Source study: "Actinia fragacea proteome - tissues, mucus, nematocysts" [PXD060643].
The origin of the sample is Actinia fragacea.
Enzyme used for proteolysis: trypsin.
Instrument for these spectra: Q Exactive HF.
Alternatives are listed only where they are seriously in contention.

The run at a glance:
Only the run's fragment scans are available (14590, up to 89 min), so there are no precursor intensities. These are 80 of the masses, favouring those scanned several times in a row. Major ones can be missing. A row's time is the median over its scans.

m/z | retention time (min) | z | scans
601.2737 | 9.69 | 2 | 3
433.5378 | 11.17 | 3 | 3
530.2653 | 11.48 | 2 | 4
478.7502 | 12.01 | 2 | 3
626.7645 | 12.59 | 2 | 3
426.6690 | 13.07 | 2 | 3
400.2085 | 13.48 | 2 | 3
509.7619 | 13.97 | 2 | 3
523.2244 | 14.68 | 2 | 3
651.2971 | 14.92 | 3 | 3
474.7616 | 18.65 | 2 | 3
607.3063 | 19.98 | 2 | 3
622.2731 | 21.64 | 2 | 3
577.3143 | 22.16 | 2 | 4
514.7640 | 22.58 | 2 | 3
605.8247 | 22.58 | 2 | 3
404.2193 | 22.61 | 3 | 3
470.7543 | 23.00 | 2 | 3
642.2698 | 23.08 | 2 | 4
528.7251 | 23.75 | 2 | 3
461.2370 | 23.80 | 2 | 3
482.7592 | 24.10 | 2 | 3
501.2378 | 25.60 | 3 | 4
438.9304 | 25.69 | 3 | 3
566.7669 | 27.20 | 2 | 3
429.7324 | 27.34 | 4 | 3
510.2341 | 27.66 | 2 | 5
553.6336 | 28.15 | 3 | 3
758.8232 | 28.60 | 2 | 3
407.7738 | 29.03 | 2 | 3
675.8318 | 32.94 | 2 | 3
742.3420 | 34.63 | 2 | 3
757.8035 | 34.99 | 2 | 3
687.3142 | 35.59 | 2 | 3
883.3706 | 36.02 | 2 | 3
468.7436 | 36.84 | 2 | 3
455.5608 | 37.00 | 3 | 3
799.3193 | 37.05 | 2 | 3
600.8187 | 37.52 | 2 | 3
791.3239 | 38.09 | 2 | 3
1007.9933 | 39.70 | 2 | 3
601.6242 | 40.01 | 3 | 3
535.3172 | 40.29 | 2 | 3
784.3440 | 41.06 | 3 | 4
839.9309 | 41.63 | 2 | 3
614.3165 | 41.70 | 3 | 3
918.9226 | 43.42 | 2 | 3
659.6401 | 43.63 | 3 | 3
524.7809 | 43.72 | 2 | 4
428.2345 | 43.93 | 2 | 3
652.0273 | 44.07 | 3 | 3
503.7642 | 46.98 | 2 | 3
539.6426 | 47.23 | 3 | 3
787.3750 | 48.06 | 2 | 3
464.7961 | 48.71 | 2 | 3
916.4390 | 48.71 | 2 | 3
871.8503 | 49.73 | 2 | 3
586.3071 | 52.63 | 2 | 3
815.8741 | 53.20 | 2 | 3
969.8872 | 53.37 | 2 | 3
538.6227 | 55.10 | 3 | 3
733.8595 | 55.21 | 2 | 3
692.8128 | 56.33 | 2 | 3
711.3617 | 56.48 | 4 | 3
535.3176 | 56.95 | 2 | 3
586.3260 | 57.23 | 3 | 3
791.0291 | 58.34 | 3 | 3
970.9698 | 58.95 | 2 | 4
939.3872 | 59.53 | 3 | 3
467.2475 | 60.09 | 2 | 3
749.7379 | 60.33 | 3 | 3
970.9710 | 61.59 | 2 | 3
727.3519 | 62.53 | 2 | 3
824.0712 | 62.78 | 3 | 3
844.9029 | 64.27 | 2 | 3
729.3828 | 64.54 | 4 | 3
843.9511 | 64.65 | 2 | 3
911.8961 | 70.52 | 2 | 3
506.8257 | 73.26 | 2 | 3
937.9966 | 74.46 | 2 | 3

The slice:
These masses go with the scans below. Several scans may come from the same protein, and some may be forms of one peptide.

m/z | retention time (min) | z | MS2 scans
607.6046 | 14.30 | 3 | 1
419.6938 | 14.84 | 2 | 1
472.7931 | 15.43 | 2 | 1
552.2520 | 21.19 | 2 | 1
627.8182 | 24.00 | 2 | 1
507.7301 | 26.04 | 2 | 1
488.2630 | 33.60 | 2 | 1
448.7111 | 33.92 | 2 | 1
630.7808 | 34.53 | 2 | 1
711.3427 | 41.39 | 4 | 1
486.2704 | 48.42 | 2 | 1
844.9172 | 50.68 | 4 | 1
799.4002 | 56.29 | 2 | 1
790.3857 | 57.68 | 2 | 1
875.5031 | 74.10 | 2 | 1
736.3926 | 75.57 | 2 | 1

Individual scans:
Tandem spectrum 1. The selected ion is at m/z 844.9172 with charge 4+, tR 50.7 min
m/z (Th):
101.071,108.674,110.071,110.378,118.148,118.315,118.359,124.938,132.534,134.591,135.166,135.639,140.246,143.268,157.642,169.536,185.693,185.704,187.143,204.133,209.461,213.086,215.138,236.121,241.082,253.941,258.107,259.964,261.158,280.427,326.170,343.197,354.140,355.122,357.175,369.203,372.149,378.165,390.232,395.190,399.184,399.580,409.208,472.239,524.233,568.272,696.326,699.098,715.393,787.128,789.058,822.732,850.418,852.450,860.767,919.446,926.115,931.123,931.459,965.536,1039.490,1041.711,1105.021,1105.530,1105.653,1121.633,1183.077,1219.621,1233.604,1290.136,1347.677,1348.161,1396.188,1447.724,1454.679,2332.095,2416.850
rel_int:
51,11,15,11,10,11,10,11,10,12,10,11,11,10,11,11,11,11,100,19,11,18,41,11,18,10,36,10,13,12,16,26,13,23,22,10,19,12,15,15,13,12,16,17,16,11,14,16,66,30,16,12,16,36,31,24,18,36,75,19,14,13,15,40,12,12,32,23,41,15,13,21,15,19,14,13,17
Ions assigned: 204.133 [y2], 390.232 [y4], 715.393 [y7], 852.450 [y8], 965.536 [y9], 1121.633 [y11], 850.418 [y16 2+], 1105.021 [y20 2+], 1183.077 [y22 2+], 789.058 [y22 3+], 1233.604 [y23 2+], 822.732 [y23 3+], 1290.136 [y24 2+], 1347.677 [y25 2+], 1396.188 [y26 2+], 931.123 [y26 3+], 215.138 [b2], 343.197 [b3], 472.239 [b4], 326.170 [b3-NH3], 568.272 [b5-H2O], 187.143 [a2], 213.086 [int. PD], 258.107 [int. QE], 354.140 [int. QEN-H2O], 372.149 [int. QEN], 101.071 [Q immonium], 110.071 [H immonium], 931.459 [y26 3+ isotope]
Match: TLQENPDLTGVC(cam)IVHC(cam)ETSTGVIHPVESVGK - firm
From: Alanine--glyoxylate aminotransferase (LOC116301113, A0A6P8IH56, Actinia tenebrosa)

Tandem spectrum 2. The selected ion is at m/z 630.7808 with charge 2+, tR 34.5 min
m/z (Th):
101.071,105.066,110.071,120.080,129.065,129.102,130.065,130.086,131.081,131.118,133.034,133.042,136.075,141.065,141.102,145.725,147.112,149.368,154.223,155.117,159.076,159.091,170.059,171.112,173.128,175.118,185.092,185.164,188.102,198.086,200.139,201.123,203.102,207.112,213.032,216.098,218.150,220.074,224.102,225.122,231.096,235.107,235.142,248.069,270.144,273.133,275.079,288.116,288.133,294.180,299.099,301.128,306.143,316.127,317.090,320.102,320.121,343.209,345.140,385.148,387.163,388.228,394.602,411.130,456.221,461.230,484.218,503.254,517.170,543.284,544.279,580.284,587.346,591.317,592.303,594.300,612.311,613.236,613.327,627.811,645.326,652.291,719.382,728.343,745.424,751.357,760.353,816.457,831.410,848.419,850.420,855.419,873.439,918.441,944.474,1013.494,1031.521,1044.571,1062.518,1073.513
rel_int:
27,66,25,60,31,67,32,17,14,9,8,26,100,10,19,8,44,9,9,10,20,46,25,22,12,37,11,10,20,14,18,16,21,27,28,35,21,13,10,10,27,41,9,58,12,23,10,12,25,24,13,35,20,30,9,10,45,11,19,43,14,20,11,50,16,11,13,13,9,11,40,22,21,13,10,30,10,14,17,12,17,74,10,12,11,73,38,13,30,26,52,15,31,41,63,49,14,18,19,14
Ions assigned: 147.112 [y1], 294.180 [y2], 652.291 [y6], 751.357 [y7], 850.420 [y8], 1013.494 [y9], 248.069 [b2], 411.130 [b3], 129.102 [y1-H2O], 130.086 [y1-NH3], 220.074 [a2], 120.080 [F immonium], 133.042 [C(cam) immonium], 136.075 [Y immonium]
Match: SC(cam)YVVGGEDFK - firm
From: Serine-threonine kinase receptor-associated protein (LOC116289445, A0A6P8H9N1, Actinia tenebrosa)

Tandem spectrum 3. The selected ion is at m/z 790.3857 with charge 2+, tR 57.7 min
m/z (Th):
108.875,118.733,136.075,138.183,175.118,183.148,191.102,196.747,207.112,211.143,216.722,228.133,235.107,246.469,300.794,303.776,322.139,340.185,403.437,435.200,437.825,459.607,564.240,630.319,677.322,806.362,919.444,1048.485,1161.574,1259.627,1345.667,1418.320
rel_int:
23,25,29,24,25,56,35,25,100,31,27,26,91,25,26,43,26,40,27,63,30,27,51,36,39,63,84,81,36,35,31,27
Ions assigned: 435.200 [y3], 564.240 [y4], 677.322 [y5], 806.362 [y6], 919.444 [y7], 1048.485 [y8], 1161.574 [y9], 1345.667 [y11], 235.107 [b2], 322.139 [b3], 207.112 [a2], 183.148 [int. PL-CO], 211.143 [int. PL], 340.185 [int. PLE]
Match: SFSPLELEIEC(cam)QK - firm
From: Uncharacterized protein LOC116306647 (LOC116306647, A0A6P8J529, Actinia tenebrosa)

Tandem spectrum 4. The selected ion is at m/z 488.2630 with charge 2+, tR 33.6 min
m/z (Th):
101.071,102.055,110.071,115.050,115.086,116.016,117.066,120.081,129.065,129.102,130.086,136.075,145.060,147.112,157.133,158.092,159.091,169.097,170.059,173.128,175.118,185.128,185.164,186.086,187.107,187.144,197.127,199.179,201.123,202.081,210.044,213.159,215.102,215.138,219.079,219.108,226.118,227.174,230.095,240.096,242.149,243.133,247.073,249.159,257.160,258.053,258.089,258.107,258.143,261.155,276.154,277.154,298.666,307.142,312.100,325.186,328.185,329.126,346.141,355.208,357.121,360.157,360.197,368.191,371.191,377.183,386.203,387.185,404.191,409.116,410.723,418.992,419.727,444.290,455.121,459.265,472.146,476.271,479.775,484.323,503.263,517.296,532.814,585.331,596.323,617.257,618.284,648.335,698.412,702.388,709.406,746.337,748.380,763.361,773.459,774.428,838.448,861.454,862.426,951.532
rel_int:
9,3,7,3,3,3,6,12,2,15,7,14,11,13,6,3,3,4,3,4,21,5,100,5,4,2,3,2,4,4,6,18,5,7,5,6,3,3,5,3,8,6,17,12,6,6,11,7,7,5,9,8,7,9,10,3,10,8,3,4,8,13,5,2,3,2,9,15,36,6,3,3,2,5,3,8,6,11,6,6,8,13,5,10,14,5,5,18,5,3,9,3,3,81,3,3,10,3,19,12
Ions assigned: 147.112 [y1], 276.154 [y2], 517.296 [y4], 648.335 [y5], 763.361 [y6], 862.426 [y7], 213.159 [b2], 328.185 [b3], 129.102 [y1-H2O], 130.086 [y1-NH3], 258.143 [y2-H2O], 386.203 [y3-H2O], 387.185 [y3-NH3], 746.337 [y6-NH3], 185.164 [a2], 346.141 [int. VDM], 360.157 [int. DML], 371.191 [int. LQE], 101.071 [Q immonium], 102.055 [E immonium]
Match: LVDMLQEK - firm
From: Tetraspanin (LOC116307442, A0A6P8J6P9, Actinia tenebrosa)

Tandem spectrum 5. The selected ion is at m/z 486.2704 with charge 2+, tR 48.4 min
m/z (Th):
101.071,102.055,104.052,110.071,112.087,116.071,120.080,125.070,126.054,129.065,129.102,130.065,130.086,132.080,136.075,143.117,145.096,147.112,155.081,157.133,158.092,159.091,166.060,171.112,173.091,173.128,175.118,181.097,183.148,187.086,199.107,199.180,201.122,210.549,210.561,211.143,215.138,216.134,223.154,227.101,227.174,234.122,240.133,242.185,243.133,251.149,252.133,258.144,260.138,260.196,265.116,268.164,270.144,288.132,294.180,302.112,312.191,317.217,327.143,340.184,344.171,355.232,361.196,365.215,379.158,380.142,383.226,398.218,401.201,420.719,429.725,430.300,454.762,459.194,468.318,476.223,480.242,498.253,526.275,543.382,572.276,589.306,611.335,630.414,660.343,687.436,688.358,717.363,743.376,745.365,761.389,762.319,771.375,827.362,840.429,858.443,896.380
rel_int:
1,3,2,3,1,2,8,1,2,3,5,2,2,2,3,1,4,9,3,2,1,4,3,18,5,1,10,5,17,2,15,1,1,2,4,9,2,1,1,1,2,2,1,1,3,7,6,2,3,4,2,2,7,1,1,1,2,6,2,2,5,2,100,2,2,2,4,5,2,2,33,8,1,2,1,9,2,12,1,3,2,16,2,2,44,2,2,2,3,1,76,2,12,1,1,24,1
Ions assigned: 175.118 [y1], 361.196 [y2], 476.223 [y3], 589.306 [y4], 660.343 [y5], 761.389 [y6], 858.443 [y7], 429.725 [y7 2+], 211.143 [b2], 312.191 [b3], 383.226 [b4], 611.335 [b6], 158.092 [y1-NH3], 344.171 [y2-NH3], 459.194 [y3-NH3], 572.276 [y4-NH3], 743.376 [y6-H2O], 840.429 [y7-H2O], 420.719 [y7-H2O 2+], 294.180 [b3-H2O], 365.215 [b4-H2O], 183.148 [a2], 355.232 [a4], 145.096 [int. TA-CO], 155.081 [int. TA-H2O], 171.112 [int. PT-CO], 173.091 [int. TA], 181.097 [int. PT-H2O], 199.107 [int. PT], 252.133 [int. PTA-H2O], 270.144 [int. PTA], 302.112 [int. DW], 401.201 [int. TALD], 498.253 [int. PTALD], 112.087 [R-NH3 immonium], 159.091 [W immonium]
Match: LPTALDWR - firm
From: cathepsin X (LOC116298646, A0A6P8I3A7, Actinia tenebrosa)

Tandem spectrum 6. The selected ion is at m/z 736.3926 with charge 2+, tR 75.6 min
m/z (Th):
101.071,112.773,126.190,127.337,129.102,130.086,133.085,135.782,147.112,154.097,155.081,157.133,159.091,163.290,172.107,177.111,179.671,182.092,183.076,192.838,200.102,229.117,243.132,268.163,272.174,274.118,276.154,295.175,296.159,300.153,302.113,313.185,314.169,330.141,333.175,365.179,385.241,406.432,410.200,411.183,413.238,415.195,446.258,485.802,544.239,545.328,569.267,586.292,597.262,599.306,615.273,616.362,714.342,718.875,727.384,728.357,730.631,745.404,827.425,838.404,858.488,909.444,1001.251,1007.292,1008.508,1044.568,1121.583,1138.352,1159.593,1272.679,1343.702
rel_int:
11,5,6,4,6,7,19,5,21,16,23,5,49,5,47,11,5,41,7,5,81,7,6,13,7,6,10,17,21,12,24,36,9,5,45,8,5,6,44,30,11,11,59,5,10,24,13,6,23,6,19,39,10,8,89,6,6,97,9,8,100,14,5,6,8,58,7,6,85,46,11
Ions assigned: 147.112 [y1], 276.154 [y2], 333.175 [y3], 446.258 [y4], 545.328 [y5], 616.362 [y6], 745.404 [y7], 858.488 [y8], 1044.568 [y9], 1159.593 [y10], 1272.679 [y11], 1343.702 [y12], 200.102 [b2], 313.185 [b3], 129.102 [y1-H2O], 130.086 [y1-NH3], 182.092 [b2-H2O], 183.076 [b2-NH3], 295.175 [b3-H2O], 296.159 [b3-NH3], 410.200 [b4-H2O], 411.183 [b4-NH3], 597.262 [b5-NH3], 838.404 [b7-H2O], 909.444 [b8-H2O], 1008.508 [b9-H2O], 1121.583 [b10-H2O], 101.071 [a1], 172.107 [a2], 229.117 [int. ID], 243.132 [int. IE], 274.118 [int. DW-CO], 300.153 [int. AID], 302.113 [int. DW], 314.169 [int. IEA], 413.238 [int. IEAV], 415.195 [int. IDW], 544.239 [int. DWIE], 159.091 [W immonium]
Match: QAIDWIEAVLGEK - firm
From: Transgelin (LOC116290234, A0A6P8HBT5, Actinia tenebrosa)

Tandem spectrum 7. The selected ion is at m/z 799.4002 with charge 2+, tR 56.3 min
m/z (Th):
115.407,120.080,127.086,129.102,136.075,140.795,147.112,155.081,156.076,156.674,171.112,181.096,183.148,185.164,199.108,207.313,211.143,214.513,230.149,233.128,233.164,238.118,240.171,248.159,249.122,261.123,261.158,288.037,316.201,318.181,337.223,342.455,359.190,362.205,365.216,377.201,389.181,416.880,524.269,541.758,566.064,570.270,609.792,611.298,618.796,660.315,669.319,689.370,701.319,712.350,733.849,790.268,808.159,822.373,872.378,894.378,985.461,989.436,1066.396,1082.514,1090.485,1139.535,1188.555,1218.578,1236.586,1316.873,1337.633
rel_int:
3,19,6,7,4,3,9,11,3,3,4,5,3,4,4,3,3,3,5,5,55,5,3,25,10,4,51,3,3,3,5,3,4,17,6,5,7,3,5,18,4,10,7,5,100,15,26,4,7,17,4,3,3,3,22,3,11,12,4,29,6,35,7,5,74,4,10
Ions assigned: 147.112 [y1], 248.159 [y2], 377.201 [y3], 524.269 [y4], 611.298 [y5], 712.350 [y6], 872.378 [y7], 985.461 [y8], 1082.514 [y9], 541.758 [y9 2+], 1139.535 [y10], 570.270 [y10 2+], 1236.586 [y11], 618.796 [y11 2+], 1337.633 [y12], 669.319 [y12 2+], 261.158 [b2], 362.205 [b3], 129.102 [y1-H2O], 230.149 [y2-H2O], 359.190 [y3-H2O], 1218.578 [y11-H2O], 609.792 [y11-H2O 2+], 660.315 [y12-H2O 2+], 733.849 [y13-H2O 2+], 233.164 [a2], 127.086 [int. PG-CO], 155.081 [int. PG], 171.112 [int. TP-CO], 181.096 [int. TP-H2O], 183.148 [int. PL-CO], 199.108 [int. TP], 211.143 [int. PL], 249.122 [int. FT], 365.216 [int. PGPL], 120.080 [F immonium]
Match: LFTPGPLC(cam)TSFETK - firm
From: Alanine--glyoxylate aminotransferase (LOC116301113, A0A6P8IH56, Actinia tenebrosa)

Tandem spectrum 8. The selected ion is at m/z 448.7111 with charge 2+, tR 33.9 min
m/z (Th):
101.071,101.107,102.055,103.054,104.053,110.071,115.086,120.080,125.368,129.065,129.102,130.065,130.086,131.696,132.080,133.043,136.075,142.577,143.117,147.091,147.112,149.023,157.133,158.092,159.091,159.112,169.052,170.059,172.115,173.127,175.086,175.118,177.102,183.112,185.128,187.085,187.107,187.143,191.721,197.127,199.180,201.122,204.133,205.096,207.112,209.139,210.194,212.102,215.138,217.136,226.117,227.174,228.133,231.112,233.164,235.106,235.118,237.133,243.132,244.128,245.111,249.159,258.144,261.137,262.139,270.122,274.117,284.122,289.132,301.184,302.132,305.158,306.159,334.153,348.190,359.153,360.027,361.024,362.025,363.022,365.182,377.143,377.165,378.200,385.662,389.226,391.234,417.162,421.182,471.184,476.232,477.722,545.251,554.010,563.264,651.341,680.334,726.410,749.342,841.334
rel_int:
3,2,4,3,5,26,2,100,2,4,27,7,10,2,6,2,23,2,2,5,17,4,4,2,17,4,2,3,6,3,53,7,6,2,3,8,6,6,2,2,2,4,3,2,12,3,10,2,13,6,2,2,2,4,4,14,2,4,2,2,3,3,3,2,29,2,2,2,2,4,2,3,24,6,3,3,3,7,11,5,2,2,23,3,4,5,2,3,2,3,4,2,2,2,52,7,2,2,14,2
Ions assigned: 147.112 [y1], 262.139 [y2], 377.165 [y3], 476.232 [y4], 563.264 [y5], 749.342 [y6], 334.153 [b2], 421.182 [b3], 129.102 [y1-H2O], 130.086 [y1-NH3], 244.128 [y2-H2O], 245.111 [y2-NH3], 359.153 [y3-H2O], 545.251 [y5-H2O], 306.159 [a2], 159.112 [int. SV-CO], 187.107 [int. SV], 274.117 [int. WS], 284.122 [int. SVD-H2O], 302.132 [int. SVD], 417.162 [int. SVDD], 101.107 [K immonium], 120.080 [F immonium], 159.091 [W immonium]
Match: FWSVDDK - firm
From: 4-hydroxyphenylpyruvate dioxygenase (LOC116288807, A0A6P8H8F0, Actinia tenebrosa)

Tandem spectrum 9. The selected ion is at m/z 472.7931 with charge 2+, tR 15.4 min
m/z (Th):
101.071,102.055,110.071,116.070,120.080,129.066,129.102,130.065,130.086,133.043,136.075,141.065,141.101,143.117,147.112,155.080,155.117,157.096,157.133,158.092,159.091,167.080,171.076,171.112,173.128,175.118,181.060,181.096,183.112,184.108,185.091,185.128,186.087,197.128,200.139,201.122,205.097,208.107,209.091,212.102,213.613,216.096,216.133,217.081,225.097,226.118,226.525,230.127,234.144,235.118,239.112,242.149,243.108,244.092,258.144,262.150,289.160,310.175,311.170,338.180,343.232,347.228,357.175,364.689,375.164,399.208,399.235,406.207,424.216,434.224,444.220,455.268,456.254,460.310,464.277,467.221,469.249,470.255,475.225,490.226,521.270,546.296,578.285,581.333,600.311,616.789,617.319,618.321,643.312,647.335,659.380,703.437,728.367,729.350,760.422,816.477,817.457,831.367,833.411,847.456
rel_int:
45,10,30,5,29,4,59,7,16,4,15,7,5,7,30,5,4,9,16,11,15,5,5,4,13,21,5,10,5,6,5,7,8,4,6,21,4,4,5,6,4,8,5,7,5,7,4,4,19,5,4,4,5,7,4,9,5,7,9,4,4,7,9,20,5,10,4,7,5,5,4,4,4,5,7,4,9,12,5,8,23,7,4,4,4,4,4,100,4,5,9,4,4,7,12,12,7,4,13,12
Ions assigned: 147.112 [y1], 234.144 [y2], 347.228 [y3], 460.310 [y4], 816.477 [y7], 129.102 [y1-H2O], 130.086 [y1-NH3], 216.133 [y2-H2O], 226.118 [b2-NH3], 581.333 [b5-NH3], 464.277 [p-NH3 2+], 102.055 [E immonium]
Match: KNEILLSK - good
From: Coiled-coil domain-containing protein 93 (LOC116296497, A0A6P8I5W7, Actinia tenebrosa)

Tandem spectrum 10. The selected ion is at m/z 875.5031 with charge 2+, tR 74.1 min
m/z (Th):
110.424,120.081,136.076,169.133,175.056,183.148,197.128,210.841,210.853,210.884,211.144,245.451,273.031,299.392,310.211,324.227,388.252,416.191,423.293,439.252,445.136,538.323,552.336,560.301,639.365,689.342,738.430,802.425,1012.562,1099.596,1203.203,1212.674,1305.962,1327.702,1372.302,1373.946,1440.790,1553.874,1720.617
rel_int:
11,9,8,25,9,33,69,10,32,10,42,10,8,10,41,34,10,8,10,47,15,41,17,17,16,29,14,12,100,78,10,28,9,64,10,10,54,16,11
Ions assigned: 388.252 [y3], 560.301 [y5], 689.342 [y6], 802.425 [y7], 1012.562 [y9], 1099.596 [y10], 1212.674 [y11], 1327.702 [y12], 1440.790 [y13], 1553.874 [y14], 197.128 [b2], 310.211 [b3], 423.293 [b4], 538.323 [b5], 738.430 [b7], 169.133 [a2], 183.148 [int. PI-CO], 211.144 [int. PI], 324.227 [int. PII], 439.252 [int. PIID], 552.336 [int. PIIDI], 639.365 [int. PIIDIS]
Match: VPIIDISPLIEGDQIK - firm
From: Probable iron/ascorbate oxidoreductase DDB_G0283291 (LOC116302403, A0A6P8IKR2, Actinia tenebrosa)

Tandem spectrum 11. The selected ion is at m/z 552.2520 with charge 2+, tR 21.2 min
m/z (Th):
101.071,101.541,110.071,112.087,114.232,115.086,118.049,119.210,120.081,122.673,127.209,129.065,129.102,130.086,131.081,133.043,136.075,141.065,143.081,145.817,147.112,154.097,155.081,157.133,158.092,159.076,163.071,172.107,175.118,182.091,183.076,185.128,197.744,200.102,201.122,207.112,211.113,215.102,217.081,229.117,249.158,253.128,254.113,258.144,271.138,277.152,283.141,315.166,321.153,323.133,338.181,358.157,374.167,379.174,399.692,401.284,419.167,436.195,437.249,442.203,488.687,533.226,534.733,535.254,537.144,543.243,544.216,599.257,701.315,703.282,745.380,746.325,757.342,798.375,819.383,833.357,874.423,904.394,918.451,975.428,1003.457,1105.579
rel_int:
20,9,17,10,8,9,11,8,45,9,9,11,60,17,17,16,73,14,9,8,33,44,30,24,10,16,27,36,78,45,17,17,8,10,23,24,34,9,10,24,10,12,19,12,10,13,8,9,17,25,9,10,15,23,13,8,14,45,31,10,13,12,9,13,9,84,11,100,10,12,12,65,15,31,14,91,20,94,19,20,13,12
Ions assigned: 175.118 [y1], 436.195 [y3], 599.257 [y4], 746.325 [y5], 833.357 [y6], 904.394 [y7], 975.428 [y8], 200.102 [b2], 271.138 [b3], 158.092 [y1-NH3], 419.167 [y3-NH3], 182.091 [b2-H2O], 183.076 [b2-NH3], 253.128 [b3-H2O], 254.113 [b3-NH3], 101.071 [a1], 172.107 [a2], 543.243 [p-H2O 2+], 115.086 [int. AA-CO], 131.081 [int. AS-CO], 141.065 [int. AS-H2O], 143.081 [int. AA], 159.076 [int. AS], 112.087 [R-NH3 immonium], 120.081 [F immonium], 133.043 [C(cam) immonium], 136.075 [Y immonium]
Match: QAASFYC(cam)TR - firm
From: 4-hydroxyphenylpyruvate dioxygenase (LOC116288807, A0A6P8H8F0, Actinia tenebrosa)

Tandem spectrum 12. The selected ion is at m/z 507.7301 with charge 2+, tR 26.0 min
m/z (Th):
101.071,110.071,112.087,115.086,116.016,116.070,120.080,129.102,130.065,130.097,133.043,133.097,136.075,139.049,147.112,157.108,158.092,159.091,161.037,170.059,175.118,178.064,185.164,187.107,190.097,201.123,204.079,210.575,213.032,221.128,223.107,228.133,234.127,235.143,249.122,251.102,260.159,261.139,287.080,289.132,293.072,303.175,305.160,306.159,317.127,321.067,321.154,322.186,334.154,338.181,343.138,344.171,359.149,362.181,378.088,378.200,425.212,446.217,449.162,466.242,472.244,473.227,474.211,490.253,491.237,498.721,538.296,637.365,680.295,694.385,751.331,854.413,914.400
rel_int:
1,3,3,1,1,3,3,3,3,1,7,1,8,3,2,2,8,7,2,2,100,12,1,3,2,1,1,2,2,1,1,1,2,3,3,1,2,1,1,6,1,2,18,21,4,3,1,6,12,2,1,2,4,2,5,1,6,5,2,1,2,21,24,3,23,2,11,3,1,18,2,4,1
Ions assigned: 175.118 [y1], 338.181 [y2], 425.212 [y3], 538.296 [y4], 637.365 [y5], 694.385 [y6], 854.413 [y7], 321.067 [b2], 378.088 [b3], 157.108 [y1-H2O], 158.092 [y1-NH3], 321.154 [y2-NH3], 261.139 [y4-NH3 2+], 133.043 [a1], 293.072 [a2], 498.721 [p-H2O 2+], 201.123 [int. LS], 223.107 [int. SY-CO], 251.102 [int. SY], 317.127 [int. C(cam)GV], 112.087 [R-NH3 immonium], 136.075 [Y immonium]
Match: C(cam)C(cam)GVLSYR - firm
From: Tetraspanin (LOC116307442, A0A6P8J6P9, Actinia tenebrosa)

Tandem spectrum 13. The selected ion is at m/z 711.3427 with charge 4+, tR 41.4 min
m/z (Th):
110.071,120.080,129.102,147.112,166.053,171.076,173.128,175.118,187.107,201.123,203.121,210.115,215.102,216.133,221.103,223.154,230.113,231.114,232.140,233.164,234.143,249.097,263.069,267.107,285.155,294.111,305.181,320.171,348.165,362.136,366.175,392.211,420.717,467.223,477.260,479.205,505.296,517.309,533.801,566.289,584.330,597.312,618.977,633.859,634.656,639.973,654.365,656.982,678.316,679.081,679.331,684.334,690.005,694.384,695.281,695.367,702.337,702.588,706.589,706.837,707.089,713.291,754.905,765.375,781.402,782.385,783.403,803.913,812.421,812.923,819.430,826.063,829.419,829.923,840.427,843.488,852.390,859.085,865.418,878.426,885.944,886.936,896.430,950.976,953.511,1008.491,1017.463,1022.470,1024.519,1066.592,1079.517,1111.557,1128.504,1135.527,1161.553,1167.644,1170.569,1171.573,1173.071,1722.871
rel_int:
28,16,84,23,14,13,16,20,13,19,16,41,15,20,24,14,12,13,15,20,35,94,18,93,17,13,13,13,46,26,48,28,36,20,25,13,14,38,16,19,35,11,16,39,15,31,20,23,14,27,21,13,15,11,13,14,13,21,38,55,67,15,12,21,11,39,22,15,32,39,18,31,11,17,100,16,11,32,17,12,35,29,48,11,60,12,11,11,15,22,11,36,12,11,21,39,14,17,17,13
Ions assigned: -
Match: no confident match

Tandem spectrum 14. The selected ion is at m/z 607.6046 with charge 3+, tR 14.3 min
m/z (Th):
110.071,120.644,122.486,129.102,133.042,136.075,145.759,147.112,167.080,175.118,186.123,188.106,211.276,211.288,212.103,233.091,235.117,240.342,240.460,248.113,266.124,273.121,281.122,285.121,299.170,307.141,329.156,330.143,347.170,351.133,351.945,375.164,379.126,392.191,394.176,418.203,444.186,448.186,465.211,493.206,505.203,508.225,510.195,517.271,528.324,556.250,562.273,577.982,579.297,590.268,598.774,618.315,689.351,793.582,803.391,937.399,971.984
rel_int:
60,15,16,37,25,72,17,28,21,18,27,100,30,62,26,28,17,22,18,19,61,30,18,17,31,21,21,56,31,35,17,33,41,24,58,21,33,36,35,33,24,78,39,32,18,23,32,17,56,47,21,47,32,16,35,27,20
Ions assigned: 175.118 [y1], 418.203 [y3], 517.271 [y4], 618.315 [y5], 689.351 [y6], 803.391 [y7], 556.250 [b5], 110.071 [H immonium], 133.042 [C(cam) immonium]
Match: FAHEASTNC(cam)NATVNER - good
From: IST1 homolog (LOC116295470, A0A6P8I2R3, Actinia tenebrosa)

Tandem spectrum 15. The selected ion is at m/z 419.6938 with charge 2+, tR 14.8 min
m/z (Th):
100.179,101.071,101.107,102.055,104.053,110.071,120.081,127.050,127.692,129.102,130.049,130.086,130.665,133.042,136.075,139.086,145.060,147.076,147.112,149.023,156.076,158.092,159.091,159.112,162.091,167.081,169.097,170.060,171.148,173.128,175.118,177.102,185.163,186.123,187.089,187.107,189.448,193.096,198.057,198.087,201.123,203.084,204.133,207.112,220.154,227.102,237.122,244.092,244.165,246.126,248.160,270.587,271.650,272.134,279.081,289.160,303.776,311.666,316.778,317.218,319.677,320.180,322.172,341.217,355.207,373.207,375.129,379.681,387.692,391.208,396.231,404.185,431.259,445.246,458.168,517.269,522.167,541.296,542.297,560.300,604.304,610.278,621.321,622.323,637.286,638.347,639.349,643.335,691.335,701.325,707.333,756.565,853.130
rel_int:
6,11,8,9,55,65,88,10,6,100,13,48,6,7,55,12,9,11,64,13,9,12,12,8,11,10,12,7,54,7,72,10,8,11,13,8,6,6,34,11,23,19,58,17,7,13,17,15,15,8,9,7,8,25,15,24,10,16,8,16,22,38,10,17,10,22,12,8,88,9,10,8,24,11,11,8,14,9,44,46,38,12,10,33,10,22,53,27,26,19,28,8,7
Ions assigned: 147.112 [y1], 204.133 [y2], 317.218 [y3], 431.259 [y4], 560.300 [y5], 691.335 [y6], 279.081 [b2], 522.167 [b4], 129.102 [y1-H2O], 130.086 [y1-NH3], 186.123 [y2-H2O], 187.107 [y2-NH3], 542.297 [y5-H2O], 271.650 [y5-H2O 2+], 458.168 [b4-CH4SO], 387.692 [p-CH4SO 2+], 375.129 [int. MEN], 101.107 [K immonium], 102.055 [E immonium], 104.053 [M immonium]
Match: M(ox)MENIGK - tentative or MM(ox)ENIGK - tentative
From: Transgelin (LOC116290234, A0A6P8HBT5, Actinia tenebrosa)

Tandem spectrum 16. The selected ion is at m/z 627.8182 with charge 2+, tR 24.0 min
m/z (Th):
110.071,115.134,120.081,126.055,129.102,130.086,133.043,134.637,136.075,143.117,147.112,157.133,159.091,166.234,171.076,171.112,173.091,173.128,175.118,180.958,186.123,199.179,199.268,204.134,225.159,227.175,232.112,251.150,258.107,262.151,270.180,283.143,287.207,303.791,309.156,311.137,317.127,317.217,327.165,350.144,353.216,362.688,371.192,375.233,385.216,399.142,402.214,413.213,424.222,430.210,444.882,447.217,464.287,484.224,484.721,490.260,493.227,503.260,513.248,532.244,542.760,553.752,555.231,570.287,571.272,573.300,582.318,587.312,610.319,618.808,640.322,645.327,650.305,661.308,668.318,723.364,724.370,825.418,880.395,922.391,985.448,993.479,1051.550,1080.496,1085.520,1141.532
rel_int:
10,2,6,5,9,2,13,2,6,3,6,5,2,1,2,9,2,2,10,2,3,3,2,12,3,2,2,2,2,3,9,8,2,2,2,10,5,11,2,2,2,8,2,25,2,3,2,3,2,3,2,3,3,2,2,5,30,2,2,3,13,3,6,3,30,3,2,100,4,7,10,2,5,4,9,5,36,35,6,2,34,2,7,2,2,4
Ions assigned: 175.118 [y1], 262.151 [y2], 375.233 [y3], 490.260 [y4], 587.312 [y5], 724.370 [y6], 362.688 [y6 2+], 825.418 [y7], 413.213 [y7 2+], 985.448 [y8], 493.227 [y8 2+], 542.760 [y9 2+], 1141.532 [y10], 571.272 [y10 2+], 171.112 [b2], 270.180 [b3], 430.210 [b4], 668.318 [b6], 880.395 [b8], 993.479 [b9], 570.287 [y5-NH3], 484.224 [y8-H2O 2+], 513.248 [b5-H2O], 650.305 [b6-H2O], 143.117 [a2], 402.214 [a4], 640.322 [a6], 618.808 [p-H2O 2+], 317.127 [int. GVC(cam)], 350.144 [int. HPD], 399.142 [int. C(cam)TH], 110.071 [H immonium], 133.043 [C(cam) immonium], 484.721 [y8-H2O 2+ isotope]
Match: LGVC(cam)THPDLSR - firm
From: Uncharacterized protein LOC116306176 (LOC116306176, A0A6P8J1V9, Actinia tenebrosa)

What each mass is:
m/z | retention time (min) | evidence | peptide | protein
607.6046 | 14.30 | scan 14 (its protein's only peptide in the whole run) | FAHEASTNC(cam)NATVNER | IST1 homolog (A0A6P8I2R3) (rests on one peptide)
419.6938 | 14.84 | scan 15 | M(ox)MENIGK (site uncertain) | Transgelin (A0A6P8HBT5)
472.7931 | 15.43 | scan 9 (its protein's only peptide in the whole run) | KNEILLSK | Coiled-coil domain-containing protein 93 (A0A6P8I5W7) (rests on one peptide)
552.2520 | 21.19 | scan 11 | QAASFYC(cam)TR | 4-hydroxyphenylpyruvate dioxygenase (A0A6P8H8F0)
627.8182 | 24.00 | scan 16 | LGVC(cam)THPDLSR | Uncharacterized protein LOC116306176 (A0A6P8J1V9)
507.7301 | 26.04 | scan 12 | C(cam)C(cam)GVLSYR | Tetraspanin (A0A6P8J6P9)
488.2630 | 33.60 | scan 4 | LVDMLQEK | Tetraspanin (A0A6P8J6P9)
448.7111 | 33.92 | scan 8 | FWSVDDK | 4-hydroxyphenylpyruvate dioxygenase (A0A6P8H8F0)
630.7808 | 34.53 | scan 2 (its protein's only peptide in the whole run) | SC(cam)YVVGGEDFK | Serine-threonine kinase receptor-associated protein (A0A6P8H9N1) (rests on one peptide)
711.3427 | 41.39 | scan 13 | unknown | -
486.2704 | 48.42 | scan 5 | LPTALDWR | cathepsin X (A0A6P8I3A7)
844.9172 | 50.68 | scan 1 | TLQENPDLTGVC(cam)IVHC(cam)ETSTGVIHPVESVGK | Alanine--glyoxylate aminotransferase (A0A6P8IH56)
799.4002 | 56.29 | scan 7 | LFTPGPLC(cam)TSFETK | Alanine--glyoxylate aminotransferase (A0A6P8IH56)
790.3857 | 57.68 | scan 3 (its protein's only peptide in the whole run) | SFSPLELEIEC(cam)QK | Uncharacterized protein LOC116306647 (A0A6P8J529) (rests on one peptide)
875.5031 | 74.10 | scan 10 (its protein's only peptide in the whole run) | VPIIDISPLIEGDQIK | Probable iron/ascorbate oxidoreductase DDB_G0283291 (A0A6P8IKR2) (rests on one peptide)
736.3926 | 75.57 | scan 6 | QAIDWIEAVLGEK | Transgelin (A0A6P8HBT5)

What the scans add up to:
- Scans 1 and 7: 2 peptides of Alanine--glyoxylate aminotransferase (LOC116301113, A0A6P8IH56, Actinia tenebrosa). These scans cover residues 54-67 and 173-203 of its 422 residues.
- Scans 4 and 12: 2 peptides of Tetraspanin (LOC116307442, A0A6P8J6P9, Actinia tenebrosa). These scans cover residues 136-143 and 146-153 of its 245 residues.
- Scans 6 and 15: 2 peptides of Transgelin (LOC116290234, A0A6P8HBT5, Actinia tenebrosa). These scans cover residues 29-41 and 84-90 of its 195 residues.
- Scans 8 and 11: 2 peptides of 4-hydroxyphenylpyruvate dioxygenase (LOC116288807, A0A6P8H8F0, Actinia tenebrosa). These scans cover residues 703-711 and 884-890 of its 1055 residues.